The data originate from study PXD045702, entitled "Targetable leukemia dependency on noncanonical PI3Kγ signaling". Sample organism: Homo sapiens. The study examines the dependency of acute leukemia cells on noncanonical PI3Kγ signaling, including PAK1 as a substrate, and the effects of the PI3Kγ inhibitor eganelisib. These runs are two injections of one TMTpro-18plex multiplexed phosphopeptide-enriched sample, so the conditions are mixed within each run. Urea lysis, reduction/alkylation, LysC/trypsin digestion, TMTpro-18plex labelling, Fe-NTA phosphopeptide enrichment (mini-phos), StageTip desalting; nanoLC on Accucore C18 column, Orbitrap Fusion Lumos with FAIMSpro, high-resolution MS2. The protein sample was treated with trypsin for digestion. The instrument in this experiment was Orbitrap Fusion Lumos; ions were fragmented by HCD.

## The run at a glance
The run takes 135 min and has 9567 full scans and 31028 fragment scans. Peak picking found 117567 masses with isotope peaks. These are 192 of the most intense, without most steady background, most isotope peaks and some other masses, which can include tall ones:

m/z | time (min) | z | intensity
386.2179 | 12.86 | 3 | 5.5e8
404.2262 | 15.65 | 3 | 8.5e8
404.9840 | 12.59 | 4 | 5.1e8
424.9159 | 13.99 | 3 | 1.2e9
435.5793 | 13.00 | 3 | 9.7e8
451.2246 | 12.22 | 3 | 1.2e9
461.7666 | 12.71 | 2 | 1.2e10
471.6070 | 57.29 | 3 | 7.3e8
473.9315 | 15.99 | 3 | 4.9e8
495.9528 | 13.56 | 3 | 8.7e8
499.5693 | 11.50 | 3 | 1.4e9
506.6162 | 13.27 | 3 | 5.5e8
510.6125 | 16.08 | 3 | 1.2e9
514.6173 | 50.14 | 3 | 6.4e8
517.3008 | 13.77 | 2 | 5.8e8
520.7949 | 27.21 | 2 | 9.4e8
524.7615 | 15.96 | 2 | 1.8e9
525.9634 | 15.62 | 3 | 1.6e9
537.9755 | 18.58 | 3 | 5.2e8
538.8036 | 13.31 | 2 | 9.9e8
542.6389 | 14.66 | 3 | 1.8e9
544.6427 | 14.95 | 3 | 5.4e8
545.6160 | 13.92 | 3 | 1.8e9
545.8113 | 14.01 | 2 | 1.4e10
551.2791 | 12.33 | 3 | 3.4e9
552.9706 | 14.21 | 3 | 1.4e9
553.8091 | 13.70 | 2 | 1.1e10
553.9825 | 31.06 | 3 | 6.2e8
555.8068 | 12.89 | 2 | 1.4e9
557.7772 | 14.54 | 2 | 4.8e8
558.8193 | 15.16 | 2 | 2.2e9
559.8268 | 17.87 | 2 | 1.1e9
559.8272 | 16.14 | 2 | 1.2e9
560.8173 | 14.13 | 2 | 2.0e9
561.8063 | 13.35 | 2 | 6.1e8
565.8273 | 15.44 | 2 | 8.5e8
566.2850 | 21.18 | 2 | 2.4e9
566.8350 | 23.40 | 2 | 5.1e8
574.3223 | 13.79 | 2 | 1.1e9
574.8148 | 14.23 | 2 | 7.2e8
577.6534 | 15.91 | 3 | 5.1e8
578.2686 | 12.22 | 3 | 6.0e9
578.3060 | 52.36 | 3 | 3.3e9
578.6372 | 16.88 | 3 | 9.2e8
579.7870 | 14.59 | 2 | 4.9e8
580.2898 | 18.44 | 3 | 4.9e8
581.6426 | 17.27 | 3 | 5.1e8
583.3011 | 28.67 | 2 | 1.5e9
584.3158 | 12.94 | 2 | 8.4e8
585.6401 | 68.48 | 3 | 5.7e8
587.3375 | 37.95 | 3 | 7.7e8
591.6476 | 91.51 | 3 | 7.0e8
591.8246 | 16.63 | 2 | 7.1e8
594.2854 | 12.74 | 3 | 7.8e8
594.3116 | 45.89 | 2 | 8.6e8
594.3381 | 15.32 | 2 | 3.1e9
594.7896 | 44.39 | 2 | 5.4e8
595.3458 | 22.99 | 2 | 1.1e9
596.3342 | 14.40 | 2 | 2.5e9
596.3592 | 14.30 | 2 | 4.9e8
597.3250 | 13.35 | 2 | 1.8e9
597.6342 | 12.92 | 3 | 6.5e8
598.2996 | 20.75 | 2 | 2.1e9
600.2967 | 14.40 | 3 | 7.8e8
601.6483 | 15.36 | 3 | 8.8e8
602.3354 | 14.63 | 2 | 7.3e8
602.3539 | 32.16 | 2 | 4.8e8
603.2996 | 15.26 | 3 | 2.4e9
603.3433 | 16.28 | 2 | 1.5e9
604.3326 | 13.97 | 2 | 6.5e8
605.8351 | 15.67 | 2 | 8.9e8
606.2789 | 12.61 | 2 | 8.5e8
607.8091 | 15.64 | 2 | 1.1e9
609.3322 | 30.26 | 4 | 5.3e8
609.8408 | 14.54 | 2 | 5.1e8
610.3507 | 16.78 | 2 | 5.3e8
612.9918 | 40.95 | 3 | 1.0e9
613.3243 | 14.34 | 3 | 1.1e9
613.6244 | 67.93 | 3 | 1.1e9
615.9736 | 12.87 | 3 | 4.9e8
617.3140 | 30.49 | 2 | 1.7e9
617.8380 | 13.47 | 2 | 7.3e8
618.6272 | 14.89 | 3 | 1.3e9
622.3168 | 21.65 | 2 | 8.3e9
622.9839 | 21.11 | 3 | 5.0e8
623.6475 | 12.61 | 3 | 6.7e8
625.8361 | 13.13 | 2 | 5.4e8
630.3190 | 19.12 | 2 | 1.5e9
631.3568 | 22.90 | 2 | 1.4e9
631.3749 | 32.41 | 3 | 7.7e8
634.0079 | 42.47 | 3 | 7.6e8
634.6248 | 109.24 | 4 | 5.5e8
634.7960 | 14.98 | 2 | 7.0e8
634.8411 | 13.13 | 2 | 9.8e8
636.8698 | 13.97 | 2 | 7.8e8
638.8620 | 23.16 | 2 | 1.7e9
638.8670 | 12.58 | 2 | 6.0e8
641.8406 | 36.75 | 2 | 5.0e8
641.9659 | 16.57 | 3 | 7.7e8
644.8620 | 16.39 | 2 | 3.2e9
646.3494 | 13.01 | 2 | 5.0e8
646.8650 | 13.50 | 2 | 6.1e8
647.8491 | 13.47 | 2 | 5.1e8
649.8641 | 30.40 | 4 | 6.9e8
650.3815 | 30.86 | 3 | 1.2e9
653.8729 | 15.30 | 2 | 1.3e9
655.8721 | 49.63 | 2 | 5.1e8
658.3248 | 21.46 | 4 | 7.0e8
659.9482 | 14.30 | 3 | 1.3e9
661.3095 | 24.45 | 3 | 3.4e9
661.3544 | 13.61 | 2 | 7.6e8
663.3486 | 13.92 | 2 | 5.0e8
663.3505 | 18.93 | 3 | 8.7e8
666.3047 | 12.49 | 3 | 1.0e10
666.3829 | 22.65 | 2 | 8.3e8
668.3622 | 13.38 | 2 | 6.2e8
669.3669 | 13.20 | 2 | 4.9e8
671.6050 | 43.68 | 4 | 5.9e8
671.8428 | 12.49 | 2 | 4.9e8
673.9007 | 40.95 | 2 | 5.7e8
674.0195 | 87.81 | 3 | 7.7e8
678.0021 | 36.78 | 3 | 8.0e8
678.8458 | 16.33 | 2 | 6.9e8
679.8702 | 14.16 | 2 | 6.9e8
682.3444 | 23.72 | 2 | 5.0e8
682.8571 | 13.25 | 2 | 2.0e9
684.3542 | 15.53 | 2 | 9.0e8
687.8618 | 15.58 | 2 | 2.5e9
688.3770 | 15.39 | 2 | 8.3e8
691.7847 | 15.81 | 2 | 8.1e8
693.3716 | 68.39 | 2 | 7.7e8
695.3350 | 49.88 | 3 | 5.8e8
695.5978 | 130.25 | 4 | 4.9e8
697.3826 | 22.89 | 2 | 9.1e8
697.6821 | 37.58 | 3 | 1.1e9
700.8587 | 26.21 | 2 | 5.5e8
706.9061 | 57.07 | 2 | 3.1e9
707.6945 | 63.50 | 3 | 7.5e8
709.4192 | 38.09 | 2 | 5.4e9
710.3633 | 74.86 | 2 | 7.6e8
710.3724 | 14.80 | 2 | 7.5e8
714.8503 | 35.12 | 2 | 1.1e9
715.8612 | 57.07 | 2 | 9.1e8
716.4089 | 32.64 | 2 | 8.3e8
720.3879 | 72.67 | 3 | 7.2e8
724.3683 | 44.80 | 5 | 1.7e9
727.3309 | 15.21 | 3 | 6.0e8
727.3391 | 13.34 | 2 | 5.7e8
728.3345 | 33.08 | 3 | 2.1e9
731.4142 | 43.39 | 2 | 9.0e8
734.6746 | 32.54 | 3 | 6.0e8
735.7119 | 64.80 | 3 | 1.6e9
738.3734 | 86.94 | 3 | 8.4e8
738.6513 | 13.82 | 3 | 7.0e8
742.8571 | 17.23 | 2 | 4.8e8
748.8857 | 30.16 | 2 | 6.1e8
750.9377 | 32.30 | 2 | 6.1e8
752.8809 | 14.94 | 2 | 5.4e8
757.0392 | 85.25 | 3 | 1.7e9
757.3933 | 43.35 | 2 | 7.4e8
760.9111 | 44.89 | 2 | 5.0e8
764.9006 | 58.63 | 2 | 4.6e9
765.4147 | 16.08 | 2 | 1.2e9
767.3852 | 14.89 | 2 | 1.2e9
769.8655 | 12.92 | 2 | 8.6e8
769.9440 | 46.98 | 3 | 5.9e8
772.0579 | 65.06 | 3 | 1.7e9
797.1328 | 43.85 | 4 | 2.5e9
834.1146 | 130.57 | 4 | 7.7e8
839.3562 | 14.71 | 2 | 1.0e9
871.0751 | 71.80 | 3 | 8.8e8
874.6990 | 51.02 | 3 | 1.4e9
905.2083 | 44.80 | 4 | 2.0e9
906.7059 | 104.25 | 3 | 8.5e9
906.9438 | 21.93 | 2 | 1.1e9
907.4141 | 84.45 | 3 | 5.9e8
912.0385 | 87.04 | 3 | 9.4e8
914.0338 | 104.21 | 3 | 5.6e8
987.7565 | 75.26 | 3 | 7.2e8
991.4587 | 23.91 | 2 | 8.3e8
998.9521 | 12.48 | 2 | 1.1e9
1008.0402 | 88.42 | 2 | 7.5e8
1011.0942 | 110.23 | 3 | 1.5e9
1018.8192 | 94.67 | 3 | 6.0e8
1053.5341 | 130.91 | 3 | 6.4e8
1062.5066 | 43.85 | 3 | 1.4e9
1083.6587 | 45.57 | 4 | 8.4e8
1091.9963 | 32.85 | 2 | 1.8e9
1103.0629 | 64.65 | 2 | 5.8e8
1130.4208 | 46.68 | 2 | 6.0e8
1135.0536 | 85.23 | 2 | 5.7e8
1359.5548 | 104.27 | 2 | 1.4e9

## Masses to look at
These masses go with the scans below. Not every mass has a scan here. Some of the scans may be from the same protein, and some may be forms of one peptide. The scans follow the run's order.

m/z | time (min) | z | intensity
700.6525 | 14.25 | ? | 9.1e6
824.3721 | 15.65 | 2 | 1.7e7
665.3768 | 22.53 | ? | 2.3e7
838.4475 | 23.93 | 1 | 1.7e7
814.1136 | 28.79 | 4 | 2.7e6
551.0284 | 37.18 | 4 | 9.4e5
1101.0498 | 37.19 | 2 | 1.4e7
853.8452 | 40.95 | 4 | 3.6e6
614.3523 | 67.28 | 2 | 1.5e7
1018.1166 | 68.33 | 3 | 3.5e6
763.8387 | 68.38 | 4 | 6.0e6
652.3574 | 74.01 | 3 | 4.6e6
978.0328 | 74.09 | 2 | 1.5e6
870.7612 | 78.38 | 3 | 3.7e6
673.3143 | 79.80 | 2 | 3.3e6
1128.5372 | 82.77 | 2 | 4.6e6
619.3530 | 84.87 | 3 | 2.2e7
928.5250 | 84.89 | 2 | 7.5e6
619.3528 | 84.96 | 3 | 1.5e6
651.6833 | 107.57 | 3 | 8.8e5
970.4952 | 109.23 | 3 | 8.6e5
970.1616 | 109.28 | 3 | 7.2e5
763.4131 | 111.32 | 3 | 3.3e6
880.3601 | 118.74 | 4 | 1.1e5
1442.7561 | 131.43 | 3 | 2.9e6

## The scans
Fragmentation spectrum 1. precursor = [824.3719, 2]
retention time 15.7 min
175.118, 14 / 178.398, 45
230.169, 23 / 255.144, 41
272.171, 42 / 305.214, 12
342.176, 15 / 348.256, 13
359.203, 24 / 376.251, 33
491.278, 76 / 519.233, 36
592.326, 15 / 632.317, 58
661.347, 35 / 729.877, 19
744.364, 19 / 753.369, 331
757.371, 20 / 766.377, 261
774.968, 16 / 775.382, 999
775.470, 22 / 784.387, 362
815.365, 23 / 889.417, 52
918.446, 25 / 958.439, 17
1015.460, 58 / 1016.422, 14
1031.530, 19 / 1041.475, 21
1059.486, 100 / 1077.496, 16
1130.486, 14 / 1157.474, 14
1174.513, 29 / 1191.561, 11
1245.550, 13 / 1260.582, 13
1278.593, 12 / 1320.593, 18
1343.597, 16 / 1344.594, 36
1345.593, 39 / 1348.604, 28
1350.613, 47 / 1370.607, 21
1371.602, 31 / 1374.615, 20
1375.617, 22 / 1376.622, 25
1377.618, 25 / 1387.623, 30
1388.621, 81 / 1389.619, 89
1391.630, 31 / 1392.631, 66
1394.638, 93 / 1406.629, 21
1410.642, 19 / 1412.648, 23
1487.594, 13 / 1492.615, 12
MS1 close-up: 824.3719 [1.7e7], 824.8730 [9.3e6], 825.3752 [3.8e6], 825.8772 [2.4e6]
Peak assignments: 175.118 -> y_1 +R, 272.171 -> y_2 +P, 359.203 -> y_3 +S, 519.233 -> y_4 +C(+57.02), 632.317 -> y_5 +I, 889.417 -> y_7 +QE, 376.251 -> b_1 +(+304.21)-A, 491.278 -> b_2 +D, 592.326 -> b_3 +T, 1016.422 -> b_6 +S(+79.97)QE, 255.144 -> y_2-NH3, 342.176 -> y_3-NH3, 958.439 -> y_8-H3PO4, 1059.486 -> y_9-H3PO4, 1174.513 -> y_10-H3PO4, 661.347 -> b_4-H3PO4, 918.446 -> b_6-H3PO4, 1031.530 -> b_7-H3PO4, 1191.561 -> b_8-H3PO4, 1278.593 -> b_9-H3PO4, 348.256 -> a_1, 775.382 -> prec-H3PO4++, 815.365 -> prec-H2O++, 305.214 -> tag ion
Proposed peptides:
  (+304.21)-ADTS(+79.97)QEIC(+57.02)SPR | secure

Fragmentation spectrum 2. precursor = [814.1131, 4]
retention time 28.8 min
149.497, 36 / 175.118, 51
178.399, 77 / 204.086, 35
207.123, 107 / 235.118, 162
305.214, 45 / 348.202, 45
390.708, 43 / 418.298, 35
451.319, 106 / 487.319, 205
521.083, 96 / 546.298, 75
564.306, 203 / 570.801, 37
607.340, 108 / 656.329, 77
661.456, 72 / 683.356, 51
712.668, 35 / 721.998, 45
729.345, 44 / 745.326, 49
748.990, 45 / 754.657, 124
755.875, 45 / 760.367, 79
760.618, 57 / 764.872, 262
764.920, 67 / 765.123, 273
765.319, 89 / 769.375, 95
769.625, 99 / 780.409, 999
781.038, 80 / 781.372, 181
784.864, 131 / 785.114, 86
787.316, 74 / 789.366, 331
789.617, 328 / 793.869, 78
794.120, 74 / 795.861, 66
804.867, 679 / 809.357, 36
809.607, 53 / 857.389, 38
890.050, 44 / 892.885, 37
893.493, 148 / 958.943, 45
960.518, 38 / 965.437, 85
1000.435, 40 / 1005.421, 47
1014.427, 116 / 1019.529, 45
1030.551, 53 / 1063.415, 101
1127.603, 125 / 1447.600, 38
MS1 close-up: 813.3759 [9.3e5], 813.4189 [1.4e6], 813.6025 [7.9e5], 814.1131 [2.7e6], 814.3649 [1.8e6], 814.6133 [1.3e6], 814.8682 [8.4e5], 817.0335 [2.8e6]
Peak assignments: 175.118 -> y_1 +R, 546.298 -> y_5, 683.356 -> y_6 +H, 780.409 -> y_7 +P, 390.708 -> y_7++, 893.493 -> y_8 +L, 1030.551 -> y_9 +H, 1127.603 -> y_10 +P, 564.306 -> y_10++, 958.943 -> y_17++, 890.050 -> y_23+++, 418.298 -> b_1 +(+304.21)-L, 1063.415 -> b_15++, 787.316 -> b_17+++ +PH, 487.319 -> b_2-H3PO4, 892.885 -> b_13-H3PO4++, 1014.427 -> b_15-H3PO4++, 789.366 -> prec-H3PO4++++, 809.357 -> prec-H2O++++, 809.607 -> prec-NH3++++, 348.202 -> internal-PHL, 305.214 -> tag ion, 789.617 -> prec-H3PO4++++ iso1
Proposed peptides:
  (+304.21)-LS(+79.97)PERS(+79.97)SDSESNENEPHLPHGVSQR as its M+1 isotope | uncertain
  (+304.21)-LS(+79.97)PERSS(+79.97)DSESNENEPHLPHGVSQR as its M+1 isotope | outside chance
  (+304.21)-LS(+79.97)PERSSDS(+79.97)ESNENEPHLPHGVSQR as its M+1 isotope | outside chance
  (+304.21)-LS(+79.97)PERSSDSES(+79.97)NENEPHLPHGVSQR as its M+1 isotope | outside chance
The peaks do not settle the modification site.

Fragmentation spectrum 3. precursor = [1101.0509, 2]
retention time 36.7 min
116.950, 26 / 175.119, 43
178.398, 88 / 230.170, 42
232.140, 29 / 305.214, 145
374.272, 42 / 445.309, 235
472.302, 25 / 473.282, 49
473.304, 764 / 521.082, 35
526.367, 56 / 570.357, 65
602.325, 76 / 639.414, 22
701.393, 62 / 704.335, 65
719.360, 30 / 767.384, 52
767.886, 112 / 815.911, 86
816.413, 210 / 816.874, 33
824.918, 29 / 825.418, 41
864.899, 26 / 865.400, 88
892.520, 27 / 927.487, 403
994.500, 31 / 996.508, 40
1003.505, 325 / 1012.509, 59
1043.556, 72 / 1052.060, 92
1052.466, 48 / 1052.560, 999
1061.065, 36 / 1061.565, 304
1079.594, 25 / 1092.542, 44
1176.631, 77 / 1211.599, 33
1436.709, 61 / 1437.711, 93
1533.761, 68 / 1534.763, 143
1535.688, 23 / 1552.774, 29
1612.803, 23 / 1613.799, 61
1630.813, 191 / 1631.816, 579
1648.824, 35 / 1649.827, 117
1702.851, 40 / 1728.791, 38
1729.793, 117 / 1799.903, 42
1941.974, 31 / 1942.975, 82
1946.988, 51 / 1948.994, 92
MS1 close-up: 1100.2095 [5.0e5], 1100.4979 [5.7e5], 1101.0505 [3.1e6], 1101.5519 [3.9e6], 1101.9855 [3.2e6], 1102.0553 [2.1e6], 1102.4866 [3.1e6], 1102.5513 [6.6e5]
Peak assignments: 175.119 -> y_1 +R, 232.140 -> y_2 +G, 473.282 -> y_4 +QL, 602.325 -> y_5 +E, 701.393 -> y_6 +V, 927.487 -> y_8 +PE, 864.899 -> y_15++, 473.304 -> b_2 +(+304.21)-PA, 570.357 -> b_3 +P, 892.520 -> b_6 +PPQ, 996.508 -> y_9-H3PO4, 1211.599 -> y_11-H3PO4, 1436.709 -> y_13-H3PO4, 1533.761 -> y_14-H3PO4, 767.384 -> y_14-H3PO4++, 815.911 -> y_15-H3PO4++, 1176.631 -> b_9-H3PO4, 374.272 -> a_1, 445.309 -> a_2, 1052.060 -> prec-H3PO4++, 1092.542 -> prec-NH3++, 305.214 -> tag ion, 1437.711 -> y_13-H3PO4 iso1
Proposed peptides:
  (+304.21)-PAPPPQSQS(+79.97)PEVEQLGR | probable

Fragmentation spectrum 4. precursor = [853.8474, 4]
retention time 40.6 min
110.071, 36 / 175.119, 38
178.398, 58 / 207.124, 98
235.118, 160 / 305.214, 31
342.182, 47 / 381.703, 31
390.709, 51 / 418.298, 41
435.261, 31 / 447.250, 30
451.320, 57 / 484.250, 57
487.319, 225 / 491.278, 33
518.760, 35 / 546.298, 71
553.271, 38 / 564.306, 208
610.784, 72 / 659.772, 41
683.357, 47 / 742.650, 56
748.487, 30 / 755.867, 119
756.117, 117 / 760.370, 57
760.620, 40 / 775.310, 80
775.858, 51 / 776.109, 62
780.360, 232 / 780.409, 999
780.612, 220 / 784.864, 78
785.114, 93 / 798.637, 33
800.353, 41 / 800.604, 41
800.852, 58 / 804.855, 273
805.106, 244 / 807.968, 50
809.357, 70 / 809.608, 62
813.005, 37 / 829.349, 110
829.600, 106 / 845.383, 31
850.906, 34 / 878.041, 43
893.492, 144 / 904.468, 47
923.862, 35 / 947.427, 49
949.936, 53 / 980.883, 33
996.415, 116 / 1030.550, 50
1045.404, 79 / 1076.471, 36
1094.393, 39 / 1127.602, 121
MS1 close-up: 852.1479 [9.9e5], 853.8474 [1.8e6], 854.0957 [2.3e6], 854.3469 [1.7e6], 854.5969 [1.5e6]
Peak assignments: 175.119 -> y_1 +R, 546.298 -> y_5, 683.357 -> y_6 +H, 342.182 -> y_6++, 780.409 -> y_7 +P, 390.709 -> y_7++, 893.492 -> y_8 +L, 447.250 -> y_8++, 1030.550 -> y_9 +H, 1127.602 -> y_10 +P, 564.306 -> y_10++, 850.906 -> y_15++, 418.298 -> b_1 +(+304.21)-L, 484.250 -> b_5++, 381.703 -> y_7-H2O++, 949.936 -> y_17-H3PO4++, 487.319 -> b_2-H3PO4, 435.261 -> b_5-H3PO4++, 518.760 -> b_6-H3PO4++, 659.772 -> b_8-H3PO4++, 1094.393 -> b_15-H3PO4++, 829.349 -> prec-H3PO4++++, 207.124 -> internal-PH-CO, 235.118 -> internal-PH, 110.071 -> immonium H, 305.214 -> tag ion, 829.600 -> prec-H3PO4++++ iso1
Proposed peptides:
  (+304.21)-LS(+79.97)PERS(+79.97)S(+79.97)DS(+79.97)ESNENEPHLPHGVSQR | favoured
  (+304.21)-LS(+79.97)PERS(+79.97)S(+79.97)DSES(+79.97)NENEPHLPHGVSQR | outside chance
The peaks do not settle the modification site.

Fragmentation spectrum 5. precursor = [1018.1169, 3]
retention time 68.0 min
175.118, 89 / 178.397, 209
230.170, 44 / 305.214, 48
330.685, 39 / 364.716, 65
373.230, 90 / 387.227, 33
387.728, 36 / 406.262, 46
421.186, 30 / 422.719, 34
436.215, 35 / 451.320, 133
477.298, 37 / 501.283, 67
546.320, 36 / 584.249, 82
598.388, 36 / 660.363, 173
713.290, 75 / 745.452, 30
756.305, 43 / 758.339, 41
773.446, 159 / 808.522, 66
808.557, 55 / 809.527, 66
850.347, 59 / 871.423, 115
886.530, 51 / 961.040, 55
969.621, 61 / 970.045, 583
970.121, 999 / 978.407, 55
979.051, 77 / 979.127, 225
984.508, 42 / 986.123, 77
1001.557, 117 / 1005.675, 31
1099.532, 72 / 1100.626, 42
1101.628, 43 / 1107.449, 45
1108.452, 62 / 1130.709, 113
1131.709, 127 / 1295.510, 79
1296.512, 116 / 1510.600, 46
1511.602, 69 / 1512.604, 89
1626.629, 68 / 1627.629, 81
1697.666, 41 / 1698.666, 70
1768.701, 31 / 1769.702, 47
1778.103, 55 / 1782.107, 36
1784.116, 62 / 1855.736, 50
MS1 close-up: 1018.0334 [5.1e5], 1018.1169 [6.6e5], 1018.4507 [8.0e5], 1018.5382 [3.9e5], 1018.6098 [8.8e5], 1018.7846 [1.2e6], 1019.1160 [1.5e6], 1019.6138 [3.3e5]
Peak assignments: 175.118 -> y_1 +R, 421.186 -> y_3 +MD, 584.249 -> y_4 +Y, 713.290 -> y_5 +E, 850.347 -> y_6 +H, 978.407 -> y_7 +Q, 1107.449 -> y_8 +E, 1295.510 -> y_10 +GM, 1510.600 -> y_12 +SQ, 406.262 -> b_1 +(+304.21)-T, 477.298 -> b_2 +A, 758.339 -> b_4 +S(+79.97)N, 871.423 -> b_5 +I, 984.508 -> b_6 +I, 1099.532 -> b_7 +D, 546.320 -> b_3-H3PO4, 660.363 -> b_4-H3PO4, 773.446 -> b_5-H3PO4, 886.530 -> b_6-H3PO4, 1001.557 -> b_7-H3PO4, 1100.626 -> b_8-H3PO4, 305.214 -> tag ion, 1101.628 -> b_8-H3PO4 iso1, 1108.452 -> y_8 iso1, 1296.512 -> y_10 iso1, 1511.602 -> y_12 iso1, 1512.604 -> y_12 iso2
Proposed peptides:
  (+304.21)-TAS(+79.97)NIIDVSAADSQGMEQHEYMDR | secure

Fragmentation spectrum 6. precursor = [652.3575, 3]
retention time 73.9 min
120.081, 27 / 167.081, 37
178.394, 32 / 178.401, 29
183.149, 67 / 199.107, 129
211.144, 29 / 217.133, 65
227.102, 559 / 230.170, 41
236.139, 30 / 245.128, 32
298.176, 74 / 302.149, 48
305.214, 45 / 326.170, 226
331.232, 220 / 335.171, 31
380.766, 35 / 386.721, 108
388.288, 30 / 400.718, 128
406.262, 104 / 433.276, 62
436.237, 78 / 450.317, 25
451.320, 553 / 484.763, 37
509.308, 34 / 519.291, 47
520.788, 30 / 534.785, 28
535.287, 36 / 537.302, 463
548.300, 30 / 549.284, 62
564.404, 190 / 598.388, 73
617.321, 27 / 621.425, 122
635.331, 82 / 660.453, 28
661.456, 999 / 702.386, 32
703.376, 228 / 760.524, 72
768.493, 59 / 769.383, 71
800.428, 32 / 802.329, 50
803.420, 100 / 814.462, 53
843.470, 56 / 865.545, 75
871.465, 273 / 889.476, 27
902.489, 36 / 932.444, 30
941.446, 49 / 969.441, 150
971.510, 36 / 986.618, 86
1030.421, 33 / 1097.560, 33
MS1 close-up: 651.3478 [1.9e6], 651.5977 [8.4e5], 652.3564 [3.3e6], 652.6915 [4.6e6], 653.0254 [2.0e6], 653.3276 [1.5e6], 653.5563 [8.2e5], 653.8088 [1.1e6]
Peak assignments: 451.320 -> y_1 +K(+304.21), 564.404 -> y_2 +L, 661.456 -> y_3 +P, 331.232 -> y_3++, 760.524 -> y_4 +V, 380.766 -> y_4++, 986.618 -> y_6 +PE, 406.262 -> b_1 +(+304.21)-T, 537.302 -> b_2 +M, 969.441 -> b_6, 519.291 -> b_2-H2O, 703.376 -> b_4-H3PO4, 800.428 -> b_5-H3PO4, 871.465 -> b_6-H3PO4, 1097.560 -> b_8-H3PO4, 509.308 -> a_2, 941.446 -> a_6, 183.149 -> internal-PL-CO, 199.107 -> internal-PE-CO, 211.144 -> internal-PL, 227.102 -> internal-PE, 326.170 -> internal-PEV, 305.214 -> tag ion
Proposed peptides:
  (+304.21)-TMPS(+79.97)PAPEVPLK(+304.21) | secure

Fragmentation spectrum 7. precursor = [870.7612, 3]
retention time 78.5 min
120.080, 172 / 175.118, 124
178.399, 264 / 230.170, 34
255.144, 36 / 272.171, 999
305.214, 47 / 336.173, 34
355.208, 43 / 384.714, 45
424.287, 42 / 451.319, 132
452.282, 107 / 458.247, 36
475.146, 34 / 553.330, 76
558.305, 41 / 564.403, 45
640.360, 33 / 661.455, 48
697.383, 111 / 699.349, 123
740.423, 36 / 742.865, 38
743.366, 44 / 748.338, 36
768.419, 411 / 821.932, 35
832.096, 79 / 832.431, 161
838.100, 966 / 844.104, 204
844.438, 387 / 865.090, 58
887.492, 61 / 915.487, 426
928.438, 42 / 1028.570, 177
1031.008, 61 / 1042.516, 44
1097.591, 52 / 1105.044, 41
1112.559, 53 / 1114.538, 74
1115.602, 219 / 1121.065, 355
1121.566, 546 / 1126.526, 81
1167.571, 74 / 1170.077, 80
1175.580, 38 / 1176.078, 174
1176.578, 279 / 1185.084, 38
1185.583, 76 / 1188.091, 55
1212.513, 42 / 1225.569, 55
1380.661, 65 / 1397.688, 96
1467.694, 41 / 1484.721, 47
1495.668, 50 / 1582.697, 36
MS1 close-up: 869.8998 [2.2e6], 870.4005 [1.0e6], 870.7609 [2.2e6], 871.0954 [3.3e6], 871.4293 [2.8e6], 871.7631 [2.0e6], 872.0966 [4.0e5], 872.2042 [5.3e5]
Peak assignments: 175.118 -> y_1 +R, 272.171 -> y_2 +P, 1212.513 -> y_9, 1495.668 -> y_12 +PSV, 748.338 -> y_12++, 1582.697 -> y_13 +S, 452.282 -> b_1 +(+304.21)-F, 553.330 -> b_2 +T, 640.360 -> b_3 +S, 697.383 -> b_4 +G, 768.419 -> b_5 +A, 915.487 -> b_6 +F, 1028.570 -> b_7 +L, 1115.602 -> b_8 +S, 255.144 -> y_2-NH3, 355.208 -> y_3-H3PO4, 336.173 -> y_5-H3PO4++, 928.438 -> y_7-H3PO4, 1114.538 -> y_9-H3PO4, 1397.688 -> y_12-H3PO4, 699.349 -> y_12-H3PO4++, 1484.721 -> y_13-H3PO4, 742.865 -> y_13-H3PO4++, 1031.008 -> y_19-H3PO4++, 1097.591 -> b_8-H2O, 1121.065 -> b_18-H3PO4++, 424.287 -> a_1, 740.423 -> a_5, 887.492 -> a_6, 838.100 -> prec-H3PO4+++, 865.090 -> prec-NH3+++, 120.080 -> immonium F, 305.214 -> tag ion, 743.366 -> y_13-H3PO4++ iso1, 1121.566 -> b_18-H3PO4++ iso1
Proposed peptides:
  (+304.21)-FTSGAFLSPSVSVQEC(+57.02)RT(+79.97)PR | secure

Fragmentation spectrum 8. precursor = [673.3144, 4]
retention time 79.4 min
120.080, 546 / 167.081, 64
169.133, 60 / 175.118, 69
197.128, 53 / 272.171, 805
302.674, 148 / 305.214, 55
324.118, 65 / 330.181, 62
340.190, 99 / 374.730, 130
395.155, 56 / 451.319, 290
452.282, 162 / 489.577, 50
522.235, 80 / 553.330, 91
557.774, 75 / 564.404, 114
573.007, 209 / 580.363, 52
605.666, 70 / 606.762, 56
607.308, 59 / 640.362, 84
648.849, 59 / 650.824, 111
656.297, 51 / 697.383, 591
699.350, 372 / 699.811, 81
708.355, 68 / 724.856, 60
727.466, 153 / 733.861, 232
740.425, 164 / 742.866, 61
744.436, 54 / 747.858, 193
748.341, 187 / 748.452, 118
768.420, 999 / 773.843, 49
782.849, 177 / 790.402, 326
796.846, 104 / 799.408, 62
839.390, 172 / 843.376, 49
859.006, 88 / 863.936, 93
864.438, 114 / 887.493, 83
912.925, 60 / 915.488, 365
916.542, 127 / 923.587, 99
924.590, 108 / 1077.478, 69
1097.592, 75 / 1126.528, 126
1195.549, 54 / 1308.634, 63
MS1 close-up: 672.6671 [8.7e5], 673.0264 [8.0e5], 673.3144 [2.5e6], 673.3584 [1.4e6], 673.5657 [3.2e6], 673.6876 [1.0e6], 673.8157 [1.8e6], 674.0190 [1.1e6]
Compared with scan 7, the neutral mass is about 79.97 Da heavier. Shared peaks include that scan's b_2, b_3, b_4, b_5, b_6, y_1, y_2 and y_12++.
Peak assignments: 175.118 -> y_1 +R, 272.171 -> y_2 +P, 606.762 -> y_9++, 656.297 -> y_10++ +V, 699.811 -> y_11++ +S, 748.341 -> y_12++ +P, 452.282 -> b_1 +(+304.21)-F, 553.330 -> b_2 +T, 640.362 -> b_3 +S, 697.383 -> b_4 +G, 768.420 -> b_5 +A, 915.488 -> b_6 +F, 557.774 -> y_9-H3PO4++, 607.308 -> y_10-H3PO4++, 650.824 -> y_11-H3PO4++, 699.350 -> y_12-H3PO4++, 782.849 -> y_13-H3PO4++, 839.390 -> y_14-H3PO4++, 912.925 -> y_15-H3PO4++, 1097.592 -> b_8-H3PO4, 740.425 -> a_5, 887.493 -> a_6, 120.080 -> immonium F, 305.214 -> tag ion
Proposed peptides:
  (+304.21)-FTSGAFLS(+79.97)PSVSVQEC(+57.02)RT(+79.97)PR | favoured
  (+304.21)-FTSGAFLS(+79.97)PSVS(+79.97)VQEC(+57.02)RTPR | outside chance
The peaks do not settle the modification site.

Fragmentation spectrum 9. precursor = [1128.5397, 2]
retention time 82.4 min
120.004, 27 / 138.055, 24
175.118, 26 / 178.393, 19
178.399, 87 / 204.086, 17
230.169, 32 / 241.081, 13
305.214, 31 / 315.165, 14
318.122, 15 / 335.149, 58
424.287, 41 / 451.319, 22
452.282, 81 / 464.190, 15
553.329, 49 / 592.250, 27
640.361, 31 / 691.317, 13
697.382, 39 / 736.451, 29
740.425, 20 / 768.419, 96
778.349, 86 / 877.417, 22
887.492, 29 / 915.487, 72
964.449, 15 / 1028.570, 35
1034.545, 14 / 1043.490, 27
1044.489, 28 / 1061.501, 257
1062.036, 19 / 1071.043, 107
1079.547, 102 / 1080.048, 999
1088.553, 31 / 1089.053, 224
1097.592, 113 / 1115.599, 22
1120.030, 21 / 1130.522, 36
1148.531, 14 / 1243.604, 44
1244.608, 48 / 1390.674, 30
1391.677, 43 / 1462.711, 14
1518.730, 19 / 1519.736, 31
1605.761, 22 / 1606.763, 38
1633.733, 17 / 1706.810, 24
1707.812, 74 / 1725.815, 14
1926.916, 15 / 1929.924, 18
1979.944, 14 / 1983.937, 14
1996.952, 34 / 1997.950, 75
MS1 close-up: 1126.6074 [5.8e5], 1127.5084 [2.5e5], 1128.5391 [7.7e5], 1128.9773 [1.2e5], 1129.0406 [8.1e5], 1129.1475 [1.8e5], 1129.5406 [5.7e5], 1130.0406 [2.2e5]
Against scan 7, this peptide measures about 354.20 Da lighter. Shared peaks include that scan's b_1, b_2, b_3, b_4, b_5, b_6, b_7 and y_1.
Peak assignments: 175.118 -> y_1 +R, 335.149 -> y_2 +C(+57.02), 464.190 -> y_3 +E, 592.250 -> y_4 +Q, 691.317 -> y_5 +V, 778.349 -> y_6 +S, 877.417 -> y_7 +V, 964.449 -> y_8 +S, 1061.501 -> y_9 +P, 452.282 -> b_1 +(+304.21)-F, 553.329 -> b_2 +T, 640.361 -> b_3 +S, 697.382 -> b_4 +G, 768.419 -> b_5 +A, 915.487 -> b_6 +F, 1028.570 -> b_7 +L, 318.122 -> y_2-NH3, 1043.490 -> y_9-H2O, 1130.522 -> y_10-H3PO4, 1243.604 -> y_11-H3PO4, 1390.674 -> y_12-H3PO4, 1518.730 -> y_14-H3PO4, 1605.761 -> y_15-H3PO4, 1706.810 -> y_16-H3PO4, 1097.592 -> b_8-H3PO4, 424.287 -> a_1, 740.425 -> a_5, 887.492 -> a_6, 1079.547 -> prec-H3PO4++, 1120.030 -> prec-NH3++, 315.165 -> internal-SVQ, 305.214 -> tag ion, 1044.489 -> y_9-H2O iso1, 1244.608 -> y_11-H3PO4 iso1, 1391.677 -> y_12-H3PO4 iso1, 1519.736 -> y_14-H3PO4 iso1, 1606.763 -> y_15-H3PO4 iso1
Proposed peptides:
  (+304.21)-FTSGAFLS(+79.97)PSVSVQEC(+57.02)R | secure

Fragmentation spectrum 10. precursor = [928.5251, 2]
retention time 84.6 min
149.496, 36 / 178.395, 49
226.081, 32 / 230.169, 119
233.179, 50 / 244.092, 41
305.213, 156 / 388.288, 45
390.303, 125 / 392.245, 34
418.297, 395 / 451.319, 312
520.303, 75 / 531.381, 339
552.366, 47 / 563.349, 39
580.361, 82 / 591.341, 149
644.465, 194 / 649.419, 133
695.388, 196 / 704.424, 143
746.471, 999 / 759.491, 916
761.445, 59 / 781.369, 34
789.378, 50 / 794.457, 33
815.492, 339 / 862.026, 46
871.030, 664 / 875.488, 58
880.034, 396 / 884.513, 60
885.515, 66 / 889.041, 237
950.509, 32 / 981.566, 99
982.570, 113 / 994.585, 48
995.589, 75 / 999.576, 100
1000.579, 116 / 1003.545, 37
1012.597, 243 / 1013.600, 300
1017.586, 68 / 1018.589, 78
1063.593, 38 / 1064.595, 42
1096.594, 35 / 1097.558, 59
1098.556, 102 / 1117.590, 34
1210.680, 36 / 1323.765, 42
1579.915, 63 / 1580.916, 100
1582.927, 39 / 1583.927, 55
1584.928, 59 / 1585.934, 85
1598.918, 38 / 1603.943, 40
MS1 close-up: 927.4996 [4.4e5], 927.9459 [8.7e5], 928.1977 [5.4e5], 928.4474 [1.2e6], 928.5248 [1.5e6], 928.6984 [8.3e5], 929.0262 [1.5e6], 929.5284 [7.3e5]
Peak assignments: 451.319 -> y_1 +K(+304.21), 552.366 -> y_2 +T, 649.419 -> y_3 +P, 746.471 -> y_4 +P, 1097.558 -> y_7 +PSS(+79.97), 418.297 -> b_1 +(+304.21)-L, 531.381 -> b_2 +L, 644.465 -> b_3 +L, 759.491 -> b_4 +D, 815.492 -> y_5-H3PO4, 999.576 -> y_7-H3PO4, 1012.597 -> b_7-H3PO4, 390.303 -> a_1, 305.213 -> tag ion, 1000.579 -> y_7-H3PO4 iso1, 1013.600 -> b_7-H3PO4 iso1
Proposed peptides:
  (+304.21)-LLLDPSS(+79.97)PPTK(+304.21) | probable

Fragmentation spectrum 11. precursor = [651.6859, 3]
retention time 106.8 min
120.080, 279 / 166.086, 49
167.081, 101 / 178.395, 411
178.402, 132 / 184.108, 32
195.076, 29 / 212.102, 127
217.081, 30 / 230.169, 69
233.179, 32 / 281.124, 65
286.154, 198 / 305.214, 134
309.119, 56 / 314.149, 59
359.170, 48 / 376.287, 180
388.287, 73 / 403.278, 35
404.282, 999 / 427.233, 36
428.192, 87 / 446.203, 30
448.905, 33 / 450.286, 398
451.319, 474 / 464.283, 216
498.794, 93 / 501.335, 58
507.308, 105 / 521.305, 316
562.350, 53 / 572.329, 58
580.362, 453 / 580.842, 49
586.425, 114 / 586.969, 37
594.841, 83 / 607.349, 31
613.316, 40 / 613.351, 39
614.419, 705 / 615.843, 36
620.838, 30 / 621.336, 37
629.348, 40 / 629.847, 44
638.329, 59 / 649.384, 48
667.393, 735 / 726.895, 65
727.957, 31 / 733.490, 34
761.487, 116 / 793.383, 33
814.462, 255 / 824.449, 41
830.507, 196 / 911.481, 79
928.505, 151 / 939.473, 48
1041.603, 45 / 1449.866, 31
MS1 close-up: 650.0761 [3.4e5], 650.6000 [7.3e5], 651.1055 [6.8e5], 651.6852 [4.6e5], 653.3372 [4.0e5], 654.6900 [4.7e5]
Peak assignments: 451.319 -> y_1 +K(+304.21), 580.362 -> y_2 +E, 667.393 -> y_3 +S, 814.462 -> y_4 +F, 404.282 -> b_1 +(+304.21)-V, 501.335 -> b_2 +P, 614.419 -> b_3 +L, 761.487 -> b_4 +F, 562.350 -> y_2-H2O, 649.384 -> y_3-H2O, 911.481 -> y_5-NH3, 830.507 -> b_5-H3PO4, 1041.603 -> b_7-H3PO4, 376.287 -> a_1, 586.425 -> a_3, 733.490 -> a_4, 184.108 -> internal-PN-CO, 212.102 -> internal-PN, 217.081 -> internal-SE, 359.170 -> internal-PNF, 446.203 -> internal-PNFS, 120.080 -> immonium F, 305.214 -> tag ion
Proposed peptides:
  (+304.21)-VPLFS(+79.97)PNFSEK(+304.21) | secure

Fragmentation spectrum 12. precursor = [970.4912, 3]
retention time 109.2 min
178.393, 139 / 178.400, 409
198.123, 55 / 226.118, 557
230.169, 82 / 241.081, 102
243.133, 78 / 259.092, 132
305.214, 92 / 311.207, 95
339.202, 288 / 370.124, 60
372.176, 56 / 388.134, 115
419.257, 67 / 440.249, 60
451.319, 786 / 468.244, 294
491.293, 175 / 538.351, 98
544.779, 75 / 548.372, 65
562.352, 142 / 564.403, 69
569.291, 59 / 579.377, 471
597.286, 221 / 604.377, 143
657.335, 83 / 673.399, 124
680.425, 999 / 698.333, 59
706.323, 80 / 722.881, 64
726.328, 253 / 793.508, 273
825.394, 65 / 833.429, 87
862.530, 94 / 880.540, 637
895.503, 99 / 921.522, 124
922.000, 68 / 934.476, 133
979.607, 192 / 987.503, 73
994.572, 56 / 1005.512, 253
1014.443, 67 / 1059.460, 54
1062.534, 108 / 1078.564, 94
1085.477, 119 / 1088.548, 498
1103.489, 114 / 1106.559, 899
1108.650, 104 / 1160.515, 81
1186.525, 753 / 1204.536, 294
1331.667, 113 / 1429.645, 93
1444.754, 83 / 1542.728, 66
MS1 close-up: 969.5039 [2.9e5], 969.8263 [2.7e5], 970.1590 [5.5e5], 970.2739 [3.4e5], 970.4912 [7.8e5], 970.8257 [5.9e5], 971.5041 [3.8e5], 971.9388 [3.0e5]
Peak assignments: 451.319 -> y_1 +K(+304.21), 579.377 -> y_2 +Q, 680.425 -> y_3 +T, 793.508 -> y_4 +L, 880.540 -> y_5 +S, 979.607 -> y_6 +V, 1108.650 -> y_7 +E, 491.293 -> b_1 +(+304.21)-W, 604.377 -> b_2 +L, 1103.489 -> b_6, 1204.536 -> b_7 +T, 1429.645 -> b_9 +PQ, 1542.728 -> b_10 +I, 562.352 -> y_2-NH3, 862.530 -> y_5-H2O, 673.399 -> b_3-H3PO4, 833.429 -> b_4-H3PO4, 934.476 -> b_5-H3PO4, 1014.443 -> b_5-H2O, 1005.512 -> b_6-H3PO4, 1085.477 -> b_6-H2O, 1106.559 -> b_7-H3PO4, 1186.525 -> b_7-H2O, 1331.667 -> b_9-H3PO4, 1444.754 -> b_10-H3PO4, 198.123 -> internal-PQ-CO, 226.118 -> internal-PQ, 241.081 -> internal-EE-H2O, 243.133 -> internal-IE, 259.092 -> internal-EE, 339.202 -> internal-PQI, 370.124 -> internal-EEE-H2O, 372.176 -> internal-IEE, 388.134 -> internal-EEE, 440.249 -> internal-TPQI, 468.244 -> internal-PQIE, 597.286 -> internal-PQIEE, 726.328 -> internal-PQIEEE, 305.214 -> tag ion
Proposed peptides:
  (+304.21)-WLS(+79.97)C(+57.02)TATPQIEEEVSLTQK(+304.21) as its M+1 isotope | secure

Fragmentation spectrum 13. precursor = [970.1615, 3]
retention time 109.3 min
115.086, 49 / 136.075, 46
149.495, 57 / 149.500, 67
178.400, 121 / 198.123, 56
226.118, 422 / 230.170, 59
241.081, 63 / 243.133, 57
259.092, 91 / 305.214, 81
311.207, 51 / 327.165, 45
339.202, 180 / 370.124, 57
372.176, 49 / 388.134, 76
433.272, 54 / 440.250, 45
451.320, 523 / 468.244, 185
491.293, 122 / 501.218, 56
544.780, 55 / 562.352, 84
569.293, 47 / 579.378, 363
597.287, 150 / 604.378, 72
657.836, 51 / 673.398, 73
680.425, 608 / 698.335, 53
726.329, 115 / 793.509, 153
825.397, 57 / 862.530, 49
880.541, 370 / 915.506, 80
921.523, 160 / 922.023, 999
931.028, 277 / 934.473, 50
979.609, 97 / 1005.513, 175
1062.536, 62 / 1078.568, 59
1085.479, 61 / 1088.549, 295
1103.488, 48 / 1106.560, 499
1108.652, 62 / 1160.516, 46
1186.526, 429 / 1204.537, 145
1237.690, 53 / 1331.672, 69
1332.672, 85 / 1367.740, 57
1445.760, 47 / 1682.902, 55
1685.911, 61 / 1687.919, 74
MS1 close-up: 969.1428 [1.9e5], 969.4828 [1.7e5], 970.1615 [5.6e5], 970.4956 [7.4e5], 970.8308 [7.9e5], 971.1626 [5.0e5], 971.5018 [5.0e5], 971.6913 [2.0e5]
Peak assignments: 451.320 -> y_1 +K(+304.21), 579.378 -> y_2 +Q, 680.425 -> y_3 +T, 793.509 -> y_4 +L, 880.541 -> y_5 +S, 979.609 -> y_6 +V, 1108.652 -> y_7 +E, 1237.690 -> y_8 +E, 491.293 -> b_1 +(+304.21)-W, 604.378 -> b_2 +L, 1103.488 -> b_6, 1204.537 -> b_7 +T, 562.352 -> y_2-NH3, 862.530 -> y_5-H2O, 1687.919 -> y_12-NH3, 673.398 -> b_3-H3PO4, 934.473 -> b_5-H3PO4, 1005.513 -> b_6-H3PO4, 1085.479 -> b_6-H2O, 1106.560 -> b_7-H3PO4, 1186.526 -> b_7-H2O, 1331.672 -> b_9-H3PO4, 198.123 -> internal-PQ-CO, 226.118 -> internal-PQ, 241.081 -> internal-EE-H2O, 243.133 -> internal-IE, 259.092 -> internal-EE, 327.165 -> internal-TPQ, 339.202 -> internal-PQI, 370.124 -> internal-EEE-H2O, 372.176 -> internal-IEE, 388.134 -> internal-EEE, 440.250 -> internal-TPQI, 468.244 -> internal-PQIE, 501.218 -> internal-IEEE, 597.287 -> internal-PQIEE, 726.329 -> internal-PQIEEE, 305.214 -> tag ion, 1332.672 -> b_9-H3PO4 iso1
Proposed peptides:
  (+304.21)-WLS(+79.97)C(+57.02)TATPQIEEEVSLTQK(+304.21) | probable

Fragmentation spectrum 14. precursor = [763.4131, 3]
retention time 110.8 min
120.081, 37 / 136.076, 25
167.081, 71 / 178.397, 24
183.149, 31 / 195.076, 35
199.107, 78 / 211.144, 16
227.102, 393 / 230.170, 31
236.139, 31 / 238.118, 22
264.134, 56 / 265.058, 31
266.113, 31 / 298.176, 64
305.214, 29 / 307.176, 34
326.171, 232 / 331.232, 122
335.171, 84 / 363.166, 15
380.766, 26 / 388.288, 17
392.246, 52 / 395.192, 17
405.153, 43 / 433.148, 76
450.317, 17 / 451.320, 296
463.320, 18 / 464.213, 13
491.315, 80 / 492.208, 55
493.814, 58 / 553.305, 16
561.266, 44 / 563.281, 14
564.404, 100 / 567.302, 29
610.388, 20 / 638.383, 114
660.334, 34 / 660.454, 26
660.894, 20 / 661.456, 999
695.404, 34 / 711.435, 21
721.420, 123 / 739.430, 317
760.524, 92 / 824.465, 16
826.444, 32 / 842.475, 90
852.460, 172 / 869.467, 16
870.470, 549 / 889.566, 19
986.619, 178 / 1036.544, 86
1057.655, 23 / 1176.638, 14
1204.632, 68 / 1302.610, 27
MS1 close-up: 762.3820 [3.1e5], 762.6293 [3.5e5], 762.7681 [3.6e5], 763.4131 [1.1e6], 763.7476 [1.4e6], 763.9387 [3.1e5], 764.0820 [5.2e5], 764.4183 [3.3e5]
Compared with scan 6, the neutral mass is about 333.17 Da heavier. Shared peaks include scan 6's y_1, y_2, y_3, y_3++, y_4, y_4++ and y_6. Moved by the same mass: that scan's b_1 to 739.430 (b_4 here), b_2 to 870.470 (b_5 here), b_6 to 1302.610 (b_9 here).
Peak assignments: 451.320 -> y_1 +K(+304.21), 564.404 -> y_2 +L, 661.456 -> y_3 +P, 331.232 -> y_3++, 760.524 -> y_4 +V, 380.766 -> y_4++, 889.566 -> y_5 +E, 986.619 -> y_6 +P, 493.814 -> y_6++, 1057.655 -> y_7 +A, 392.246 -> b_1 +(+304.21)-S, 491.315 -> b_2 +V, 638.383 -> b_3 +F, 739.430 -> b_4 +T, 870.470 -> b_5 +M, 1302.610 -> b_9, 660.894 -> y_10-H3PO4++, 721.420 -> b_4-H2O, 852.460 -> b_5-H2O, 1036.544 -> b_7-H3PO4, 1204.632 -> b_9-H3PO4, 463.320 -> a_2, 610.388 -> a_3, 711.435 -> a_4, 842.475 -> a_5, 183.149 -> internal-PL-CO, 199.107 -> internal-PE-CO, 211.144 -> internal-PL, 227.102 -> internal-PE, 265.058 -> internal-PS(+79.97), 326.171 -> internal-PEV, 395.192 -> internal-PAPE, 433.148 -> internal-PS(+79.97)PA, 120.081 -> immonium F, 305.214 -> tag ion
Proposed peptides:
  (+304.21)-SVFTMPS(+79.97)PAPEVPLK(+304.21) | secure

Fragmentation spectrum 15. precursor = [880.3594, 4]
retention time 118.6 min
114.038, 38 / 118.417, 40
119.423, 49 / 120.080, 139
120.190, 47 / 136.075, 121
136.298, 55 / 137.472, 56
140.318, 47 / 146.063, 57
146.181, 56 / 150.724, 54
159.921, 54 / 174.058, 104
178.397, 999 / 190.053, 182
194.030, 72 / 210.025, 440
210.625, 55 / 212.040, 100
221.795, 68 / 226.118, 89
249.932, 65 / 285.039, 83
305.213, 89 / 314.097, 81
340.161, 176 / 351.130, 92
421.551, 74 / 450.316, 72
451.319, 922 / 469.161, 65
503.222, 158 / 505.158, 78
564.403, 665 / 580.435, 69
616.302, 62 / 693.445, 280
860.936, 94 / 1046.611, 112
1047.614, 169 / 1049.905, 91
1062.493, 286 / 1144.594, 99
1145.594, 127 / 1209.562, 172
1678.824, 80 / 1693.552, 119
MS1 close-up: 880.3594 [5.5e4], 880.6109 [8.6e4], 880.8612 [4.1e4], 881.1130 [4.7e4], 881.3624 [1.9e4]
Peak assignments: no assignments
Proposed peptides: no peptide assigned

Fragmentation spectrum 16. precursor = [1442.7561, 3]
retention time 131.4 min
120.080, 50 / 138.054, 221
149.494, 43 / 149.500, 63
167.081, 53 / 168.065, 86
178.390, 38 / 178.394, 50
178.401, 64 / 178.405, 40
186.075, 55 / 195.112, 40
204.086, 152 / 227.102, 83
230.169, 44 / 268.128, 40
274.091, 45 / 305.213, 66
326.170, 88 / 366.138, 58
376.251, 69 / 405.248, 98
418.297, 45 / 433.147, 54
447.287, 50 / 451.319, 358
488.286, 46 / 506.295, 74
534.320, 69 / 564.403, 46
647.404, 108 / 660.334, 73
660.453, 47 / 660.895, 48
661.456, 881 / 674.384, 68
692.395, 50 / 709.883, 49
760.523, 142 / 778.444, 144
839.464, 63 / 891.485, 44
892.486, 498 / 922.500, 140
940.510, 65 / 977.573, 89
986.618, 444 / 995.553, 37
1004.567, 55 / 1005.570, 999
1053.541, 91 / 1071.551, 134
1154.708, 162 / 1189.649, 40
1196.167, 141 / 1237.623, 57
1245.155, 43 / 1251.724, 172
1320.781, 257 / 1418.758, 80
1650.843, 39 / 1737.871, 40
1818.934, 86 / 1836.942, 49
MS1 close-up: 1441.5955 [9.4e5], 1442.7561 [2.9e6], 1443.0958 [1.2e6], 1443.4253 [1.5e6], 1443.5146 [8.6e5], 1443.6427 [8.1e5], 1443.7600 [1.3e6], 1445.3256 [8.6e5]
Peak assignments: 451.319 -> y_1 +K(+304.21), 564.403 -> y_2 +L, 661.456 -> y_3 +P, 760.523 -> y_4 +V, 986.618 -> y_6 +PE, 1154.708 -> y_8 +PA, 1418.758 -> y_10 +PS(+79.97), 709.883 -> y_10++, 1245.155 -> y_20++, 376.251 -> b_1 +(+304.21)-A, 447.287 -> b_2 +A, 534.320 -> b_3 +S, 647.404 -> b_4 +L, 778.444 -> b_5 +M, 892.486 -> b_6 +N, 1005.570 -> b_7 +I, 1189.649 -> b_9 +PS, 1650.843 -> b_13, 1737.871 -> b_14 +S, 1836.942 -> b_15 +V, 1320.781 -> y_10-H3PO4, 660.895 -> y_10-H3PO4++, 1196.167 -> y_20-H3PO4++, 1818.934 -> b_15-H2O, 977.573 -> a_7, 195.112 -> internal-PP, 227.102 -> internal-PE, 326.170 -> internal-PEV, 405.248 -> internal-PPPL, 433.147 -> internal-PS(+79.97)PA, 506.295 -> internal-PPPLT, 120.080 -> immonium F, 305.213 -> tag ion
Proposed peptides:
  (+304.21)-AASLMNIPSTSSWSVPPPLTSVFTMPS(+79.97)PAPEVPLK(+304.21) as its M+1 isotope | secure

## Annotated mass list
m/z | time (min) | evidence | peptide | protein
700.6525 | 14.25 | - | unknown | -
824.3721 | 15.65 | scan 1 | (+304.21)-ADTS(+79.97)QEIC(+57.02)SPR | NUP98
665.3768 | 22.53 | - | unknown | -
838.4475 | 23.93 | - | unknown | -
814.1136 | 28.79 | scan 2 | (+304.21)-LS(+79.97)PERS(+79.97)SDSESNENEPHLPHGVSQR as its M+1 isotope (site uncertain) | ELAC2
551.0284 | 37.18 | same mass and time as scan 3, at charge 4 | (+304.21)-PAPPPQSQS(+79.97)PEVEQLGR | NUP98
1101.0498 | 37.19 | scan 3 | (+304.21)-PAPPPQSQS(+79.97)PEVEQLGR | NUP98
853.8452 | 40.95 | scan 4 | (+304.21)-LS(+79.97)PERS(+79.97)S(+79.97)DS(+79.97)ESNENEPHLPHGVSQR (site uncertain) | ELAC2
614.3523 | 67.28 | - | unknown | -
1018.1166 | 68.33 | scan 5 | (+304.21)-TAS(+79.97)NIIDVSAADSQGMEQHEYMDR | LAMTOR1
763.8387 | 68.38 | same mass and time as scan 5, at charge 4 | (+304.21)-TAS(+79.97)NIIDVSAADSQGMEQHEYMDR | LAMTOR1
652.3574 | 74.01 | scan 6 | (+304.21)-TMPS(+79.97)PAPEVPLK(+304.21) | NUP98
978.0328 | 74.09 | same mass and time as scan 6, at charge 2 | (+304.21)-TMPS(+79.97)PAPEVPLK(+304.21) | NUP98
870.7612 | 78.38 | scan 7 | (+304.21)-FTSGAFLSPSVSVQEC(+57.02)RT(+79.97)PR | NUP98
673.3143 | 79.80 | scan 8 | (+304.21)-FTSGAFLS(+79.97)PSVSVQEC(+57.02)RT(+79.97)PR (site uncertain) | NUP98
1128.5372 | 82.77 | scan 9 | (+304.21)-FTSGAFLS(+79.97)PSVSVQEC(+57.02)R | NUP98
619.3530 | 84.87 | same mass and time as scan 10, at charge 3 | (+304.21)-LLLDPSS(+79.97)PPTK(+304.21) | LAMTOR1
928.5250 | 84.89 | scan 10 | (+304.21)-LLLDPSS(+79.97)PPTK(+304.21) | LAMTOR1
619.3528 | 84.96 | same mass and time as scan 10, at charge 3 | (+304.21)-LLLDPSS(+79.97)PPTK(+304.21) | LAMTOR1
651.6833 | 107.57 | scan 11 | (+304.21)-VPLFS(+79.97)PNFSEK(+304.21) | ELAC2
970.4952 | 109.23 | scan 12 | (+304.21)-WLS(+79.97)C(+57.02)TATPQIEEEVSLTQK(+304.21) as its M+1 isotope | NUP98
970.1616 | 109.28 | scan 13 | (+304.21)-WLS(+79.97)C(+57.02)TATPQIEEEVSLTQK(+304.21) | NUP98
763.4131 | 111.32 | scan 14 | (+304.21)-SVFTMPS(+79.97)PAPEVPLK(+304.21) | NUP98
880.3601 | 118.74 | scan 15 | unknown | -
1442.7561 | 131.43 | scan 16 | (+304.21)-AASLMNIPSTSSWSVPPPLTSVFTMPS(+79.97)PAPEVPLK(+304.21) as its M+1 isotope | NUP98

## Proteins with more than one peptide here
- Scans 1, 3, 6, 7, 8, 9, 12, 13, 14 and 16: 8 peptides of Nuclear pore complex protein Nup98-Nup96 (NUP98, P52948). These scans cover residues 926-942, 1020-1030, 1053-1107 and 1309-1327 of its 1817 residues.
- Scans 2, 4 and 11: 2 peptides of Zinc phosphodiesterase ELAC protein 2 (ELAC2, Q9BQ52). These scans cover residues 207-231 and 732-742 of its 826 residues.
- Scans 5 and 10: 2 peptides of Ragulator complex protein LAMTOR1 (LAMTOR1, Q6IAA8). These scans cover residues 21-31 and 61-84 of its 161 residues.